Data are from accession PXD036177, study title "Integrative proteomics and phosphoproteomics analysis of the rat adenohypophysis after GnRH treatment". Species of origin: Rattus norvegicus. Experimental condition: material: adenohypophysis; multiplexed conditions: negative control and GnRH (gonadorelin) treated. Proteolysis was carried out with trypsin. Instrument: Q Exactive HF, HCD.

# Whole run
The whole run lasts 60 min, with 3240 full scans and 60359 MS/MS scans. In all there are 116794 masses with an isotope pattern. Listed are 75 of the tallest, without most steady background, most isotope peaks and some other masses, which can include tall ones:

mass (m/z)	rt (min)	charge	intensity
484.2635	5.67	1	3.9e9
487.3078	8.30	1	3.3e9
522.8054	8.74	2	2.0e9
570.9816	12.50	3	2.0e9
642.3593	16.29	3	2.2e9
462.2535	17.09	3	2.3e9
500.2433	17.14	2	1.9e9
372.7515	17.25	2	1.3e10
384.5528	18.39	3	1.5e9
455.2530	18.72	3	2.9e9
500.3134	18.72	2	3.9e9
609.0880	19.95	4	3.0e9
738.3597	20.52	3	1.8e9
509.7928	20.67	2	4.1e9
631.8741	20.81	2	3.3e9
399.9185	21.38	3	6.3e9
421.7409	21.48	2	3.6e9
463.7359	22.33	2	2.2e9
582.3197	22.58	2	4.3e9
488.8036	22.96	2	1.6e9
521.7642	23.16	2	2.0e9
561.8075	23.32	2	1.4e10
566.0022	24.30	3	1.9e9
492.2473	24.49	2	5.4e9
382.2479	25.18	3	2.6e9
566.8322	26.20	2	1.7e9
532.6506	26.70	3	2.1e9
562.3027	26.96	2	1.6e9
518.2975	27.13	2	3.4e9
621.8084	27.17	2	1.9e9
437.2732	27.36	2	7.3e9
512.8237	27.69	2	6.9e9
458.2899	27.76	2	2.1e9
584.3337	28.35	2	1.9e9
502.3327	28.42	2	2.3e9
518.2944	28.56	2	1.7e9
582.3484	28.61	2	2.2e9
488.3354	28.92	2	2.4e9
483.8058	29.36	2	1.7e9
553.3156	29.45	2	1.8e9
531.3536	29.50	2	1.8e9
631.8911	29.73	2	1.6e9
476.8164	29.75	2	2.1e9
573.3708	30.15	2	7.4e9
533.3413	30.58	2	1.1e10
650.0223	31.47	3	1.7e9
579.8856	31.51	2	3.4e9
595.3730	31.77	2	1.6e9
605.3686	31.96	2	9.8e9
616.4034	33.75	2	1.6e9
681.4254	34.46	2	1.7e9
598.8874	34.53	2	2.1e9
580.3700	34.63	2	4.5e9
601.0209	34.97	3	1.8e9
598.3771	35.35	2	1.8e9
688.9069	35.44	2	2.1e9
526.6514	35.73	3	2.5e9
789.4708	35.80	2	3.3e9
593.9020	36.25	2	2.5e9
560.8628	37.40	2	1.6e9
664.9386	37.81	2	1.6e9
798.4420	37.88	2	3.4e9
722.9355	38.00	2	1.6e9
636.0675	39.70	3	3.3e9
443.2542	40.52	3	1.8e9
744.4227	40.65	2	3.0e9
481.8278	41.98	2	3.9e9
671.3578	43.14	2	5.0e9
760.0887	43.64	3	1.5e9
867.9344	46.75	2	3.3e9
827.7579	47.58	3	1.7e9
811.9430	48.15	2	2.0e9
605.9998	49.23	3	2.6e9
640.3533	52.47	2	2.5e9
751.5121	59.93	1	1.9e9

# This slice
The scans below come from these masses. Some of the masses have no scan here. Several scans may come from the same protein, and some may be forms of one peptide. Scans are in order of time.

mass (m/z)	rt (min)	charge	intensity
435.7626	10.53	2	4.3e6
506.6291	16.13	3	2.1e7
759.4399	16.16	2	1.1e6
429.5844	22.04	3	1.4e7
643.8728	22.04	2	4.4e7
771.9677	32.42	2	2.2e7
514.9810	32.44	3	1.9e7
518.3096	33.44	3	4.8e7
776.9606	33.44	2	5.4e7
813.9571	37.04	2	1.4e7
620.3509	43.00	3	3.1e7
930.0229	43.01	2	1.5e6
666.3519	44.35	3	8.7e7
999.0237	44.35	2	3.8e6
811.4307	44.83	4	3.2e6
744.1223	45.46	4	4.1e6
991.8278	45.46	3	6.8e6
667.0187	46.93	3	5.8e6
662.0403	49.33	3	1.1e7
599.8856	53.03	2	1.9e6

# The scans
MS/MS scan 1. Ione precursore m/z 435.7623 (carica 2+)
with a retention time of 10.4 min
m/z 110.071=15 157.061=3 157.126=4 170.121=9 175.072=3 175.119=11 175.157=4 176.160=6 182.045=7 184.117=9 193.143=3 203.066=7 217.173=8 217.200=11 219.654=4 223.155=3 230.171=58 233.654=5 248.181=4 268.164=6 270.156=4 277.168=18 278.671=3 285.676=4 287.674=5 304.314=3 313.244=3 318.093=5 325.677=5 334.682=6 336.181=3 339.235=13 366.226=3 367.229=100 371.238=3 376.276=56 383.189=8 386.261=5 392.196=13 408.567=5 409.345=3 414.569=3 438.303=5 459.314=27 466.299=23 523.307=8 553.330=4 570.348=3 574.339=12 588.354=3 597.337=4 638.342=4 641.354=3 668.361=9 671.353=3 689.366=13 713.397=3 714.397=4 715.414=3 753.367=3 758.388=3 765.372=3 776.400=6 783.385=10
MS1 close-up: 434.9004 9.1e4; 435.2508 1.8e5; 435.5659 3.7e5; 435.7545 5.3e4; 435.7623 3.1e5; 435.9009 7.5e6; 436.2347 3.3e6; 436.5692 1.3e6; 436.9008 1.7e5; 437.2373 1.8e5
Peak identities: none
Rank 1: unassigned
Part of the spectrum fits: (tmt)-HVSDDM(ox)K(tmt) (3+, m/z 435.90): y1+ 376.276, b2+ 466.299, y2+ 523.307, b3+ 553.330, y3+ 638.342, b4+ 668.361, y4+ 753.367, b5+ 783.385

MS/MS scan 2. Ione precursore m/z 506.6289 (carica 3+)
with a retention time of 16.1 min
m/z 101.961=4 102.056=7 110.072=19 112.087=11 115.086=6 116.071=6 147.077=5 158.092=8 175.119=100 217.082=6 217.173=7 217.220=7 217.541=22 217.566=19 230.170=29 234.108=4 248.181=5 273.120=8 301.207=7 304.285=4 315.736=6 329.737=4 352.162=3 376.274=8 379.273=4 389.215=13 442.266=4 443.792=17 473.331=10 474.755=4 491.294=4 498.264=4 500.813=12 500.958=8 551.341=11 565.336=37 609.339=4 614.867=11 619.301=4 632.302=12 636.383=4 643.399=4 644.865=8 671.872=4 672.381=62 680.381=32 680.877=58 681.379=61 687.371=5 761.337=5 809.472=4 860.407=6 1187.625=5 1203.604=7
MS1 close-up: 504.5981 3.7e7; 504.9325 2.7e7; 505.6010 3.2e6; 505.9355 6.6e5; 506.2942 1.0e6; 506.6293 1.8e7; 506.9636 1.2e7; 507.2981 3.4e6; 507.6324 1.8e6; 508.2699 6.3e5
Peak identities:
175.119	y1+
672.381	b8++
565.336	b6++
230.170	cleaved tag
443.792	b4++
389.215	y3+
500.813	b5++
632.302	y5+
112.087	imm(R-NH3)
614.867	b7++
158.092	y1-NH3+
500.958	precursor-NH3+++
273.120	y2-NH3+
102.056	imm(E)
301.207	b1+
860.407	y7+
761.337	y6+
379.273	b3++
609.339	y8++
329.737	b2++
Rank 1: (tmt)-AK(tmt)VENEVDR
Assignment confidence: very strong
Alternative assignments: nothing close

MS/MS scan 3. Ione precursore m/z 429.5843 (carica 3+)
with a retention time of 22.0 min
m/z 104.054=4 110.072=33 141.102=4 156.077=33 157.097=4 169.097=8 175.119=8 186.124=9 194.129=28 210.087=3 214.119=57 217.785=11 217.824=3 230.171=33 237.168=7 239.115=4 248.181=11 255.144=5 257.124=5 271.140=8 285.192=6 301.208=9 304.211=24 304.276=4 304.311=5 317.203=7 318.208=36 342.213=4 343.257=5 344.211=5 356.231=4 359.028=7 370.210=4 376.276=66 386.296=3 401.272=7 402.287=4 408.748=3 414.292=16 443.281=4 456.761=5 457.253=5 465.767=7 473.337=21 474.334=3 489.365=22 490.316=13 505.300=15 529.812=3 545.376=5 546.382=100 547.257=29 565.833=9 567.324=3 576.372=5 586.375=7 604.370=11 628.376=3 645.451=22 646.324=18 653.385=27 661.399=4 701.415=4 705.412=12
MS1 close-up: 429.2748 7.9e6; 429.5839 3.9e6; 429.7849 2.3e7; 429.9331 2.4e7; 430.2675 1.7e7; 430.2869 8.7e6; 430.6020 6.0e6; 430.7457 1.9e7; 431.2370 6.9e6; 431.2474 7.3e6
Peak identities:
376.276	y1+
230.171	cleaved tag
547.257	b3+
646.324	b4+
317.203	b1+
237.168	y2++
Rank 1: (tmt)-SDDVPAPK(tmt)
Assignment confidence: strong
Alternative assignments: nothing close

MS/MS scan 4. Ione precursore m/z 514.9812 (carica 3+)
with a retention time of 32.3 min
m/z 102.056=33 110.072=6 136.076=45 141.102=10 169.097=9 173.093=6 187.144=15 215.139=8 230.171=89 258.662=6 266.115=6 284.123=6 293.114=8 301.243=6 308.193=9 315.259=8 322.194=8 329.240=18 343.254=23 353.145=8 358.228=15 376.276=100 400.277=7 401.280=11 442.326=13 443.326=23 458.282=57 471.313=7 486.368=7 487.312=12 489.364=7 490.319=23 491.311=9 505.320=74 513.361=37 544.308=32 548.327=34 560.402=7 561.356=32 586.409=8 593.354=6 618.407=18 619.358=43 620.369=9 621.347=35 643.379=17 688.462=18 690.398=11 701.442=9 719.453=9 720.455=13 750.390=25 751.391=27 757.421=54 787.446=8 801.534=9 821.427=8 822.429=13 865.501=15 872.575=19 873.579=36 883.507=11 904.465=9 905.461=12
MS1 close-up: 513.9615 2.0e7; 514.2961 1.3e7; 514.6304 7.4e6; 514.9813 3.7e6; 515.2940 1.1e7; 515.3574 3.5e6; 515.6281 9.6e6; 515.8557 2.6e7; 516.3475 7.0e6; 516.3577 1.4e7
Peak identities:
376.276	y1+
230.171	cleaved tag
513.361	b3+
102.056	imm(E)
561.356	y3+
490.319	y2+
329.240	b1+
865.501	b7-H2O+
442.326	b2+
883.507	b7+
787.446	y6-NH3+
284.123	int(PEG)
301.243	a1+
266.115	int(PEG-H2O)
Rank 1: (tmt)-VLAPEGSVANK(tmt)
Assignment confidence: very strong
Alternative assignments: nothing close

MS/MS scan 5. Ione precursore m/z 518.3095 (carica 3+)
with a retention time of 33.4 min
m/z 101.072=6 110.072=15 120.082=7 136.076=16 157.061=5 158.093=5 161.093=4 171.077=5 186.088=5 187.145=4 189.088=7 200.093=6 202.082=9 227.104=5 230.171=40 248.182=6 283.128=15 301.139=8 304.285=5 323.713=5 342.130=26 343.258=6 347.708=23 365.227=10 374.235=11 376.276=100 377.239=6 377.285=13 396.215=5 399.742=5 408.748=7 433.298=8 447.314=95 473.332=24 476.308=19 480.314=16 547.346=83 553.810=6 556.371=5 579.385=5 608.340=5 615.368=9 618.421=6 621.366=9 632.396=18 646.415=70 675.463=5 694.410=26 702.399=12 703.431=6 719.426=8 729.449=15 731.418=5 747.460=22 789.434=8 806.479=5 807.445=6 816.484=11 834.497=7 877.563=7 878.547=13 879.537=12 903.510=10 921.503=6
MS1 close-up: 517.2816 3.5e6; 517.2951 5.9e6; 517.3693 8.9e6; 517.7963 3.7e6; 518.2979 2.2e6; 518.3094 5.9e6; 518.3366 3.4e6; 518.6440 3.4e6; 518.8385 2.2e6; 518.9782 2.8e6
Peak identities:
376.276	y1+
447.314	y2+
547.346	b3+
646.415	b4+
230.171	cleaved tag
747.460	b5+
476.308	b2+
632.396	y4+
729.449	b5-H2O+
702.399	y5-NH3+
816.484	b6-H2O+
903.510	b7-H2O+
202.082	int(SN)
615.368	y4-NH3+
719.426	y5+
789.434	y6-NH3+
189.088	int(TS)
834.497	b6+
120.082	imm(F)
377.239	b1+
618.421	a4+
186.088	int(NA)
158.093	int(NA-CO)
171.077	int(TS-H2O)
161.093	int(TS-CO)
Rank 1: (tmt)-FVAVTSSNAAK(tmt)
Assignment confidence: very strong
Alternative assignments: nothing close

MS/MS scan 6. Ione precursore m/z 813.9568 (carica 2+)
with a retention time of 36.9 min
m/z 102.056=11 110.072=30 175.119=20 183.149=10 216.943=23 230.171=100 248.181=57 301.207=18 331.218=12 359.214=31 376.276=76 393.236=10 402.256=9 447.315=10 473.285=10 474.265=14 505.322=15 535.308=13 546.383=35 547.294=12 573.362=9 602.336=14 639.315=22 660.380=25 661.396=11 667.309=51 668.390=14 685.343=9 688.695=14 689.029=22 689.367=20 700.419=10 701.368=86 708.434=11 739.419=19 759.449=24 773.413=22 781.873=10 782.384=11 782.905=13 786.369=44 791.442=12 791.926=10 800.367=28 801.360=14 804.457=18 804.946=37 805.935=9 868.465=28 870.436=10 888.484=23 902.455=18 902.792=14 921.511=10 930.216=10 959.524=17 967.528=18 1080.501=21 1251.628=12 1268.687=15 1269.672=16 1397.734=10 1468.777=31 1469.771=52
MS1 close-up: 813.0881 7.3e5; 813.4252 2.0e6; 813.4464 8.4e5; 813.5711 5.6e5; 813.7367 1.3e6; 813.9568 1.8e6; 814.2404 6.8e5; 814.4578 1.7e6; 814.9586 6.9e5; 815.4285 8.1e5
Peak identities:
230.171	cleaved tag
376.276	y1+
804.946	precursor-H2O++
359.214	b1+
868.465	y5+
660.380	b4+
759.449	b5+
888.484	b6+
739.419	y4+
967.528	y6+
959.524	b7+
505.322	y2+
1268.687	y9+
668.390	y3+
331.218	a1+
547.294	b3+
1251.628	b9+
102.056	imm(E)
Rank 1: (tmt)-ETSLVEAYEK(tmt)
Assignment confidence: very strong
Alternative assignments: nothing close

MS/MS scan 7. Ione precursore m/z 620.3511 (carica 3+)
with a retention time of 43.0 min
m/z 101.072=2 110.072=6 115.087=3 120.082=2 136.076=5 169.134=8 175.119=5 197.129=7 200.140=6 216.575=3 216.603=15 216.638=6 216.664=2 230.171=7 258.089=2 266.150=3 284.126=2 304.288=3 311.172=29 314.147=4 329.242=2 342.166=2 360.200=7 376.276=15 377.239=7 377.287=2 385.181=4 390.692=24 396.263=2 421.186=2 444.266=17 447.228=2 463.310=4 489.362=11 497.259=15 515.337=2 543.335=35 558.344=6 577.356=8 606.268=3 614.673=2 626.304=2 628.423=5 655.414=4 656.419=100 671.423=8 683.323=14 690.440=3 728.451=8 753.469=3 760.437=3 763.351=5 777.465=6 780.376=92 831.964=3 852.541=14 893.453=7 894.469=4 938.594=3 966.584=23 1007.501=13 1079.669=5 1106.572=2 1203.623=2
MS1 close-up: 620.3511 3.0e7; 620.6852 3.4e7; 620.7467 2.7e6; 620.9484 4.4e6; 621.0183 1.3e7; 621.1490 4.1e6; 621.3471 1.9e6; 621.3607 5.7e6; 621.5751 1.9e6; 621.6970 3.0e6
Peak identities:
656.419	b4+
780.376	y7+
543.335	b3+
311.172	int(PVN)
390.692	y7++
966.584	b7+
444.266	b2+
497.259	y4+
683.323	y6+
852.541	b6+
1007.501	y9+
169.134	int(PV-CO)
230.171	cleaved tag
893.453	y8+
197.129	int(PV)
360.200	y3+
110.072	imm(H)
1079.669	b8+
628.423	a4+
763.351	y7-NH3+
175.119	y1+
753.469	b5+
938.594	a7+
606.268	int(PGEHGQ)
1203.623	y11+
515.337	a3+
1106.572	y10+
101.072	imm(Q)
284.126	int(PGE)
626.304	y5+
342.166	y6++
329.242	b1+
421.186	int(PGEH)
614.673	precursor-NH3+++
Rank 1: (tmt)-VDVLPVNLPGEHGQR
Assignment confidence: very strong
Alternative assignments: nothing close

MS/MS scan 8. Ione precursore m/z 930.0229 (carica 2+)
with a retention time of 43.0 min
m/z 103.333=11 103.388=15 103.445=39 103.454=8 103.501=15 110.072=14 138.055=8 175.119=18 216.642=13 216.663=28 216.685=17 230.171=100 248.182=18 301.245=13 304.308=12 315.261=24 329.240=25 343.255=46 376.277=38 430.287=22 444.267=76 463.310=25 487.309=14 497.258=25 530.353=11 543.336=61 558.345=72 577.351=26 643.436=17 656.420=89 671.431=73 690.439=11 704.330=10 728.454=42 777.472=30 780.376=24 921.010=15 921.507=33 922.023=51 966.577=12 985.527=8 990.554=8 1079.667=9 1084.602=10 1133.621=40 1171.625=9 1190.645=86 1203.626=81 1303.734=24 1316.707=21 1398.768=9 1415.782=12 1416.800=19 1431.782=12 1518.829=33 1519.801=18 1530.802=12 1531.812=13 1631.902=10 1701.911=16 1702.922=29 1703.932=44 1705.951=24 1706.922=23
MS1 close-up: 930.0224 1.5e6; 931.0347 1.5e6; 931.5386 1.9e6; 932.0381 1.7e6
Same neutral mass as scan 7, at another charge and at about the same time. Recurring here: that scan's b3+, b4+, b7+, b8+, y1+, y4+, y7+ and y11+.
Peak identities:
230.171	cleaved tag
656.420	b4+
1203.626	y11+
444.267	b2+
543.336	b3+
921.507	precursor-NH3++
497.258	y4+
329.240	b1+
780.376	y7+
1316.707	y12+
175.119	y1+
921.010	precursor-H2O++
110.072	imm(H)
1531.812	y14+ iso1
301.245	a1+
1415.782	y13+
966.577	b7+
1530.802	y14+
1079.667	b8+
Rank 1: (tmt)-VDVLPVNLPGEHGQR
Assignment confidence: very strong
Alternative assignments: nothing close

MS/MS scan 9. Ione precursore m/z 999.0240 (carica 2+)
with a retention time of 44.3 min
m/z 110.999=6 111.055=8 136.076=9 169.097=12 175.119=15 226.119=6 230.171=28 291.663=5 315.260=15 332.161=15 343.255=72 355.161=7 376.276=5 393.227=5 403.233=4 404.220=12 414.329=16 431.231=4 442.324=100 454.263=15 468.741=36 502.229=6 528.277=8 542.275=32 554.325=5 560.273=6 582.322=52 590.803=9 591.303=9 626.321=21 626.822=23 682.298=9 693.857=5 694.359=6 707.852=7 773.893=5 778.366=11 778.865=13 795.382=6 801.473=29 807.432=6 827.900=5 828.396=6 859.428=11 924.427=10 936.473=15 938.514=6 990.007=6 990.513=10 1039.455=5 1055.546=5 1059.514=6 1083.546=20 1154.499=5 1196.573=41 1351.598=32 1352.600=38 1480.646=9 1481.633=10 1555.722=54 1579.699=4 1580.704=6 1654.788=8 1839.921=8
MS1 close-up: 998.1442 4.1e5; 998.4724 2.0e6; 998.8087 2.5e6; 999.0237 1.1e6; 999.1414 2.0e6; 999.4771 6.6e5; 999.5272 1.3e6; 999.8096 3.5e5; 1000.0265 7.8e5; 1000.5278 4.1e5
Peak identities:
442.324	b2+
343.255	b1+
1555.722	y13+
1196.573	y10+
801.473	b5+
230.171	cleaved tag
414.329	a2+
315.260	a1+
175.119	y1+
778.865	y13++ iso1
859.428	y7+
778.366	y13++
990.513	precursor-NH3++
136.076	imm(Y)
1654.788	y14+
828.396	y14++ iso1
1059.514	y9+
773.893	b12++
827.900	y14++
Rank 1: (tmt)-LVPFDHAESTYGLYR
Assignment confidence: very strong
Alternative assignments: nothing close

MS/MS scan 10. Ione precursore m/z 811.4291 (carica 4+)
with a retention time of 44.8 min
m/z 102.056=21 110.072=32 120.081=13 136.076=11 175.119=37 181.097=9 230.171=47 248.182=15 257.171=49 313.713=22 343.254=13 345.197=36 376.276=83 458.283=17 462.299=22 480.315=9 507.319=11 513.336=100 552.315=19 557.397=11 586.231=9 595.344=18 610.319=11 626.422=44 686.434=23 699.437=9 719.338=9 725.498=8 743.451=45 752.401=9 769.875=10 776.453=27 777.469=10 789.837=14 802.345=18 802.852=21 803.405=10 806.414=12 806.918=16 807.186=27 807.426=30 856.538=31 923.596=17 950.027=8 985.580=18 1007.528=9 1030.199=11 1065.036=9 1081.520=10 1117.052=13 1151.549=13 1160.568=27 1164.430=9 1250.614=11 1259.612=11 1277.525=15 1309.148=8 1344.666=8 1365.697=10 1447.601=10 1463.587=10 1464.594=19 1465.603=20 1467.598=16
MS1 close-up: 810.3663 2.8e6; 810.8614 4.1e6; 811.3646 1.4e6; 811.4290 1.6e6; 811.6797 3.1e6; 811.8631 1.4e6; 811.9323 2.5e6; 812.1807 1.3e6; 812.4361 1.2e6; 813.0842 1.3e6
Peak identities:
513.336	y2+
376.276	y1+
257.171	y2++
230.171	cleaved tag
743.451	b5+
626.422	y3+
110.072	imm(H)
856.538	b6+
807.186	precursor-NH3++++
1160.568	b17++
686.434	b4+
313.713	y3++
462.299	y6++
102.056	imm(E)
985.580	b7+
595.344	y12+++
923.596	y6+
806.918	precursor-H2O++++
1151.549	b17-H2O++
343.254	b1+
1117.052	b16++
1259.612	b19++
557.397	b3+
1250.614	y18++
1365.697	b21++
777.469	y10++
1081.520	b15++
480.315	y9+++
1007.528	y14++
1065.036	y15++
725.498	y4+
1309.148	b20++
1344.666	b10+
950.027	y13++
Rank 1: (tmt)-LTLEGLEEDDDDDDK(tmt)ASPTVLHK(tmt)
Assignment confidence: very strong
Alternative assignments: nothing close

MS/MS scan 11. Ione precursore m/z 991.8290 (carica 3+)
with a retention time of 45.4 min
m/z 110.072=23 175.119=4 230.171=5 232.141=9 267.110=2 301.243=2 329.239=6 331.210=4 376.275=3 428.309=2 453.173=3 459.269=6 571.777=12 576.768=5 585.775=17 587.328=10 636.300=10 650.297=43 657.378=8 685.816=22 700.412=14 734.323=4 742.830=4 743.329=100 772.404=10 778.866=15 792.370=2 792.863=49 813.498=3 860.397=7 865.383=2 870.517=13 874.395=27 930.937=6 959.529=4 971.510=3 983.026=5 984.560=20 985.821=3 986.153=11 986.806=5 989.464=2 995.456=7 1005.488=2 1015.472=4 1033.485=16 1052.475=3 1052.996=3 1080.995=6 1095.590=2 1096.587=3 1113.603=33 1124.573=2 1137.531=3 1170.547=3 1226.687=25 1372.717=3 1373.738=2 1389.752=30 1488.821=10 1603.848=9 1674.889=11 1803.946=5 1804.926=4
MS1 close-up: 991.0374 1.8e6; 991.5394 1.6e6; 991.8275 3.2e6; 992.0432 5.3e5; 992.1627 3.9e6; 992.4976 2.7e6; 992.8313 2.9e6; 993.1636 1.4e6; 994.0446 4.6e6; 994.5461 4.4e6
Peak identities:
743.329	b11++
792.863	b12++
650.297	b9++
1113.603	y10+
1389.752	y12+
874.395	b13++
1226.687	y11+
110.072	imm(H)
685.816	b10++
984.560	y9+
585.775	b8++
1033.485	b7+
700.412	y6+
870.517	y8+
1674.889	y15+
986.153	precursor-NH3+++
772.404	b5+
587.328	y5+
1488.821	y13+
232.141	y2+
1603.848	y14+
657.378	b4+
995.456	b15++
930.937	b14++
1080.995	b17++
329.239	b1+
459.269	y4+
576.768	b8-H2O++
230.171	cleaved tag
175.119	y1+
331.210	y3+
734.323	b11-H2O++
1015.472	b7-H2O+
453.173	int(HEAD)
985.821	precursor-H2O+++
1096.587	y10-NH3+
813.498	y7+
1137.531	b18++
1052.475	b16++
1372.717	y12-NH3+
1170.547	b8+
865.383	b13-H2O++
428.309	b2+
267.110	int(HE)
1005.488	a7+
1095.590	y10-H2O+
301.243	a1+
Rank 1: (tmt)-VVNDDC(cam)THEADVYIENGIIQQVGR
Assignment confidence: very strong
Alternative assignments: nothing close

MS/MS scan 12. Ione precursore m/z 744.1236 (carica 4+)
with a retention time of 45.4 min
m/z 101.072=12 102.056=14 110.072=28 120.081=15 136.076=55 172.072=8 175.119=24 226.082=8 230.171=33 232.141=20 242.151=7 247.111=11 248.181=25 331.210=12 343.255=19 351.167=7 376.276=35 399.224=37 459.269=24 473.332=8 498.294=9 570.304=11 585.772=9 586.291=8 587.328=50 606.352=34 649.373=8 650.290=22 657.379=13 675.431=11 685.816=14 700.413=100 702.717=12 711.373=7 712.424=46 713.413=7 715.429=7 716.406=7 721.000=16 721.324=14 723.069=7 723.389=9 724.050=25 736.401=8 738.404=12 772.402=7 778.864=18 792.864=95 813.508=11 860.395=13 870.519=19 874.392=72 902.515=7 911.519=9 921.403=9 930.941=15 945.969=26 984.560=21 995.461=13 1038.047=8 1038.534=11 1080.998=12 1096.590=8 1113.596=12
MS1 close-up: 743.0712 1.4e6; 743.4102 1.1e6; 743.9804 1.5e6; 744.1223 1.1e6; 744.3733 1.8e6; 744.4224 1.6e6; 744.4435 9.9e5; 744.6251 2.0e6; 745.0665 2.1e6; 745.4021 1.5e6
The same neutral mass as scan 11, at another charge and at about the same time. The peaks in common include that scan's y2+, y3+, y4+, y5+, y6+, y8+, y9+ and y10+.
Peak identities:
700.413	y6+
792.864	b12++
874.392	b13++
136.076	imm(Y)
587.328	y5+
230.171	cleaved tag
110.072	imm(H)
175.119	y1+
459.269	y4+
984.560	y9+
232.141	y2+
870.519	y8+
930.941	b14++
685.816	b10++
102.056	imm(E)
657.379	b4+
995.461	b15++
1080.998	b17++
331.210	y3+
101.072	imm(Q)
1113.596	y10+
570.304	y5-NH3+
585.772	b8++
172.072	int(NG)
736.401	y13-NH3++
772.402	b5+
242.151	int(IQ)
Rank 1: (tmt)-VVNDDC(cam)THEADVYIENGIIQQVGR
Assignment confidence: very strong
Alternative assignments: nothing close

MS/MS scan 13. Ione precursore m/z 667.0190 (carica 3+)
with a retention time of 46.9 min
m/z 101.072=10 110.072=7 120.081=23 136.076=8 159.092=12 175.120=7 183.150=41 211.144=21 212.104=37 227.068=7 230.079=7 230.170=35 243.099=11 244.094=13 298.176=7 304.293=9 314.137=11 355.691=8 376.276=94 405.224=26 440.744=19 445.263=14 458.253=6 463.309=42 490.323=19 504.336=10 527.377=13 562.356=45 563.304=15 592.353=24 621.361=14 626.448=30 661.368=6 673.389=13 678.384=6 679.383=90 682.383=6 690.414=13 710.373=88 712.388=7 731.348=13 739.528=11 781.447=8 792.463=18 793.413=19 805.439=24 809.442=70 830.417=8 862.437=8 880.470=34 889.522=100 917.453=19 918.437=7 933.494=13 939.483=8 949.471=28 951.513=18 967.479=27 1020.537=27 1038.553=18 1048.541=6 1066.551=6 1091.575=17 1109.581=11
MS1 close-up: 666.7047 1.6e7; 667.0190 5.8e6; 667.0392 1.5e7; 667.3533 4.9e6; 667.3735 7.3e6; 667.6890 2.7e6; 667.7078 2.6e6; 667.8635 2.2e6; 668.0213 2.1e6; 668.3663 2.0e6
Peak identities:
376.276	y1+
562.356	y2+
230.170	cleaved tag
949.471	b7-H2O+
967.479	b7+
805.439	y4+
120.081	imm(F)
793.413	b5+
490.323	b2+
621.361	b3+
933.494	y5+
673.389	y3-NH3+
690.414	y3+
159.092	imm(W)
101.072	imm(Q)
939.483	a7+
862.437	b6-H2O+
1048.541	b8-H2O+
1066.551	b8+
458.253	y5-H2O++
678.384	b4+
Rank 1: (tmt)-FIMGDSSVQDQWK(tmt)
Assignment confidence: very strong
Alternative assignments: nothing close
Further peaks fit a co-eluting peptide: (tmt)-GFEFVAASAPISESK(tmt) (3+, m/z 666.71): y2+ 463.309, b3+ 563.304, y3+ 592.353, y4+ 679.383, b4+ 710.373, y5+ 792.463, b5+ 809.442, y6+ 889.522, b7+ 951.513, b8+ 1038.553, b9+ 1109.581

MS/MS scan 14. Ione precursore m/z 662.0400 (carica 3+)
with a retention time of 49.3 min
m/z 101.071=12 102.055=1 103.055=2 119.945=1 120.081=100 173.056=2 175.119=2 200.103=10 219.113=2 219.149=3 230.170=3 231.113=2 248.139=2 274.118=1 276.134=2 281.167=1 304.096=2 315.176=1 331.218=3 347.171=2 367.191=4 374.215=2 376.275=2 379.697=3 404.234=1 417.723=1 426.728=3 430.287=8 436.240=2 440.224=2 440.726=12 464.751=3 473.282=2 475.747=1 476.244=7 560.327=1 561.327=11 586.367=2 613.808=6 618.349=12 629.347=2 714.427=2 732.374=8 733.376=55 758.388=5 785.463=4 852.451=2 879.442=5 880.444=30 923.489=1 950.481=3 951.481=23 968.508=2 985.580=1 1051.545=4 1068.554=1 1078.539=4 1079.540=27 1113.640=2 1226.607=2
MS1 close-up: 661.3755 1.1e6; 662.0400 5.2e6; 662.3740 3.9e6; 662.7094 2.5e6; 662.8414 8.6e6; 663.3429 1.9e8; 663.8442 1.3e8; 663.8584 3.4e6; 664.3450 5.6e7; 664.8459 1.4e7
Peak identities:
101.071	imm(Q)
758.388	b5+
785.463	y7+
230.170	cleaved tag
374.215	y3+
714.427	y6+
473.282	y4+
629.347	b4+
175.119	y1+
586.367	y5+
1113.640	y11+
985.580	y9+
404.234	b2+
102.055	imm(E)
1068.554	b9-H2O+
Rank 1: (tmt)-SSPQELGASLAQLVAQR
Assignment confidence: strong
Alternative assignments: nothing close

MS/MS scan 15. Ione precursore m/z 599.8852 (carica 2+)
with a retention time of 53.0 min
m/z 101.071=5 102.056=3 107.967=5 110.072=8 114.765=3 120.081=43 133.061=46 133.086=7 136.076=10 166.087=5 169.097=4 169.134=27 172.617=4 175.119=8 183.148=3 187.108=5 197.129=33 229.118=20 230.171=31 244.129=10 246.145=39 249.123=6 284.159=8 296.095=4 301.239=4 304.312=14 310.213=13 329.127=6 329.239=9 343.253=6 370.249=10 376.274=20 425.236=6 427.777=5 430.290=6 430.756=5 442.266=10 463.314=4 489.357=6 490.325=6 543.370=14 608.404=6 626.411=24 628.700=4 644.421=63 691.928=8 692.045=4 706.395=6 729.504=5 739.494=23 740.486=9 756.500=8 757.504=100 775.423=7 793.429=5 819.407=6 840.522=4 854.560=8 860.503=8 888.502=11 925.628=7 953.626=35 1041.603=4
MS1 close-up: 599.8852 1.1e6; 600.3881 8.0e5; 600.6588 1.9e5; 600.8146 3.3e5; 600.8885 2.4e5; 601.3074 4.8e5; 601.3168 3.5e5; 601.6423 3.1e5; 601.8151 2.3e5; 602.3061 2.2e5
Peak identities:
757.504	b5+
644.421	b4+
133.061	y1+
246.145	y2+
953.626	b7+
197.129	int(PV)
230.171	cleaved tag
169.134	int(PV-CO)
626.411	b4-H2O+
739.494	b5-H2O+
229.118	y2-NH3+
543.370	b3+
310.213	int(LPV)
442.266	y4+
329.239	b1+
854.560	b6+
925.628	a7+
425.236	y4-NH3+
430.290	b2+
729.504	a5+
Rank 1: (tmt)-VTLTLPVLN
Assignment confidence: very strong
Alternative assignments: nothing close

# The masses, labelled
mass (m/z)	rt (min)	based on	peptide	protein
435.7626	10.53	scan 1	no label	-
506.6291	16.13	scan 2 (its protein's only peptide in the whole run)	(tmt)-AK(tmt)VENEVDR	Tspan3 (rests on one peptide)
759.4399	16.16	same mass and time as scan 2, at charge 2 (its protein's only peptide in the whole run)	(tmt)-AK(tmt)VENEVDR	Tspan3 (rests on one peptide)
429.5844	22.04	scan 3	(tmt)-SDDVPAPK(tmt)	Fn1
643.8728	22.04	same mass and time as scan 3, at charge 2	(tmt)-SDDVPAPK(tmt)	Fn1
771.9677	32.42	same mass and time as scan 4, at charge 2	(tmt)-VLAPEGSVANK(tmt)	G3bp1
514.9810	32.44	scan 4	(tmt)-VLAPEGSVANK(tmt)	G3bp1
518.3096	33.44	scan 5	(tmt)-FVAVTSSNAAK(tmt)	Dpysl5
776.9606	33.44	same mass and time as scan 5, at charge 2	(tmt)-FVAVTSSNAAK(tmt)	Dpysl5
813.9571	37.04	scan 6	(tmt)-ETSLVEAYEK(tmt)	Dpysl5
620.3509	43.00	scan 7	(tmt)-VDVLPVNLPGEHGQR	Fn1
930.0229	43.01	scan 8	(tmt)-VDVLPVNLPGEHGQR	Fn1
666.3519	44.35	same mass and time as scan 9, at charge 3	(tmt)-LVPFDHAESTYGLYR	Pgls
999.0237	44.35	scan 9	(tmt)-LVPFDHAESTYGLYR	Pgls
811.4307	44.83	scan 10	(tmt)-LTLEGLEEDDDDDDK(tmt)ASPTVLHK(tmt)	Gpcpd1
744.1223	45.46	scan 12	(tmt)-VVNDDC(cam)THEADVYIENGIIQQVGR	Dpysl5
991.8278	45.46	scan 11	(tmt)-VVNDDC(cam)THEADVYIENGIIQQVGR	Dpysl5
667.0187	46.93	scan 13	(tmt)-FIMGDSSVQDQWK(tmt)	Ptpn1
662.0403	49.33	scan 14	(tmt)-SSPQELGASLAQLVAQR	Pgls
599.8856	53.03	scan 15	(tmt)-VTLTLPVLN	Pgls

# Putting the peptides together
- Scans 3, 7 and 8: 2 peptides of Fibronectin (Fn1, P04937). These scans cover residues 903-910 and 938-952 of its 2477 residues.
- Scans 5, 6, 11 and 12: 3 peptides of Dihydropyrimidinase-related protein 5 (Dpysl5, Q9JHU0). These scans cover residues 17-40, 106-115 and 373-383 of its 564 residues.
- Scans 9, 14 and 15: 3 peptides of 6-phosphogluconolactonase (Pgls, P85971). These scans cover residues 13-29, 82-96 and 186-194 of its 257 residues.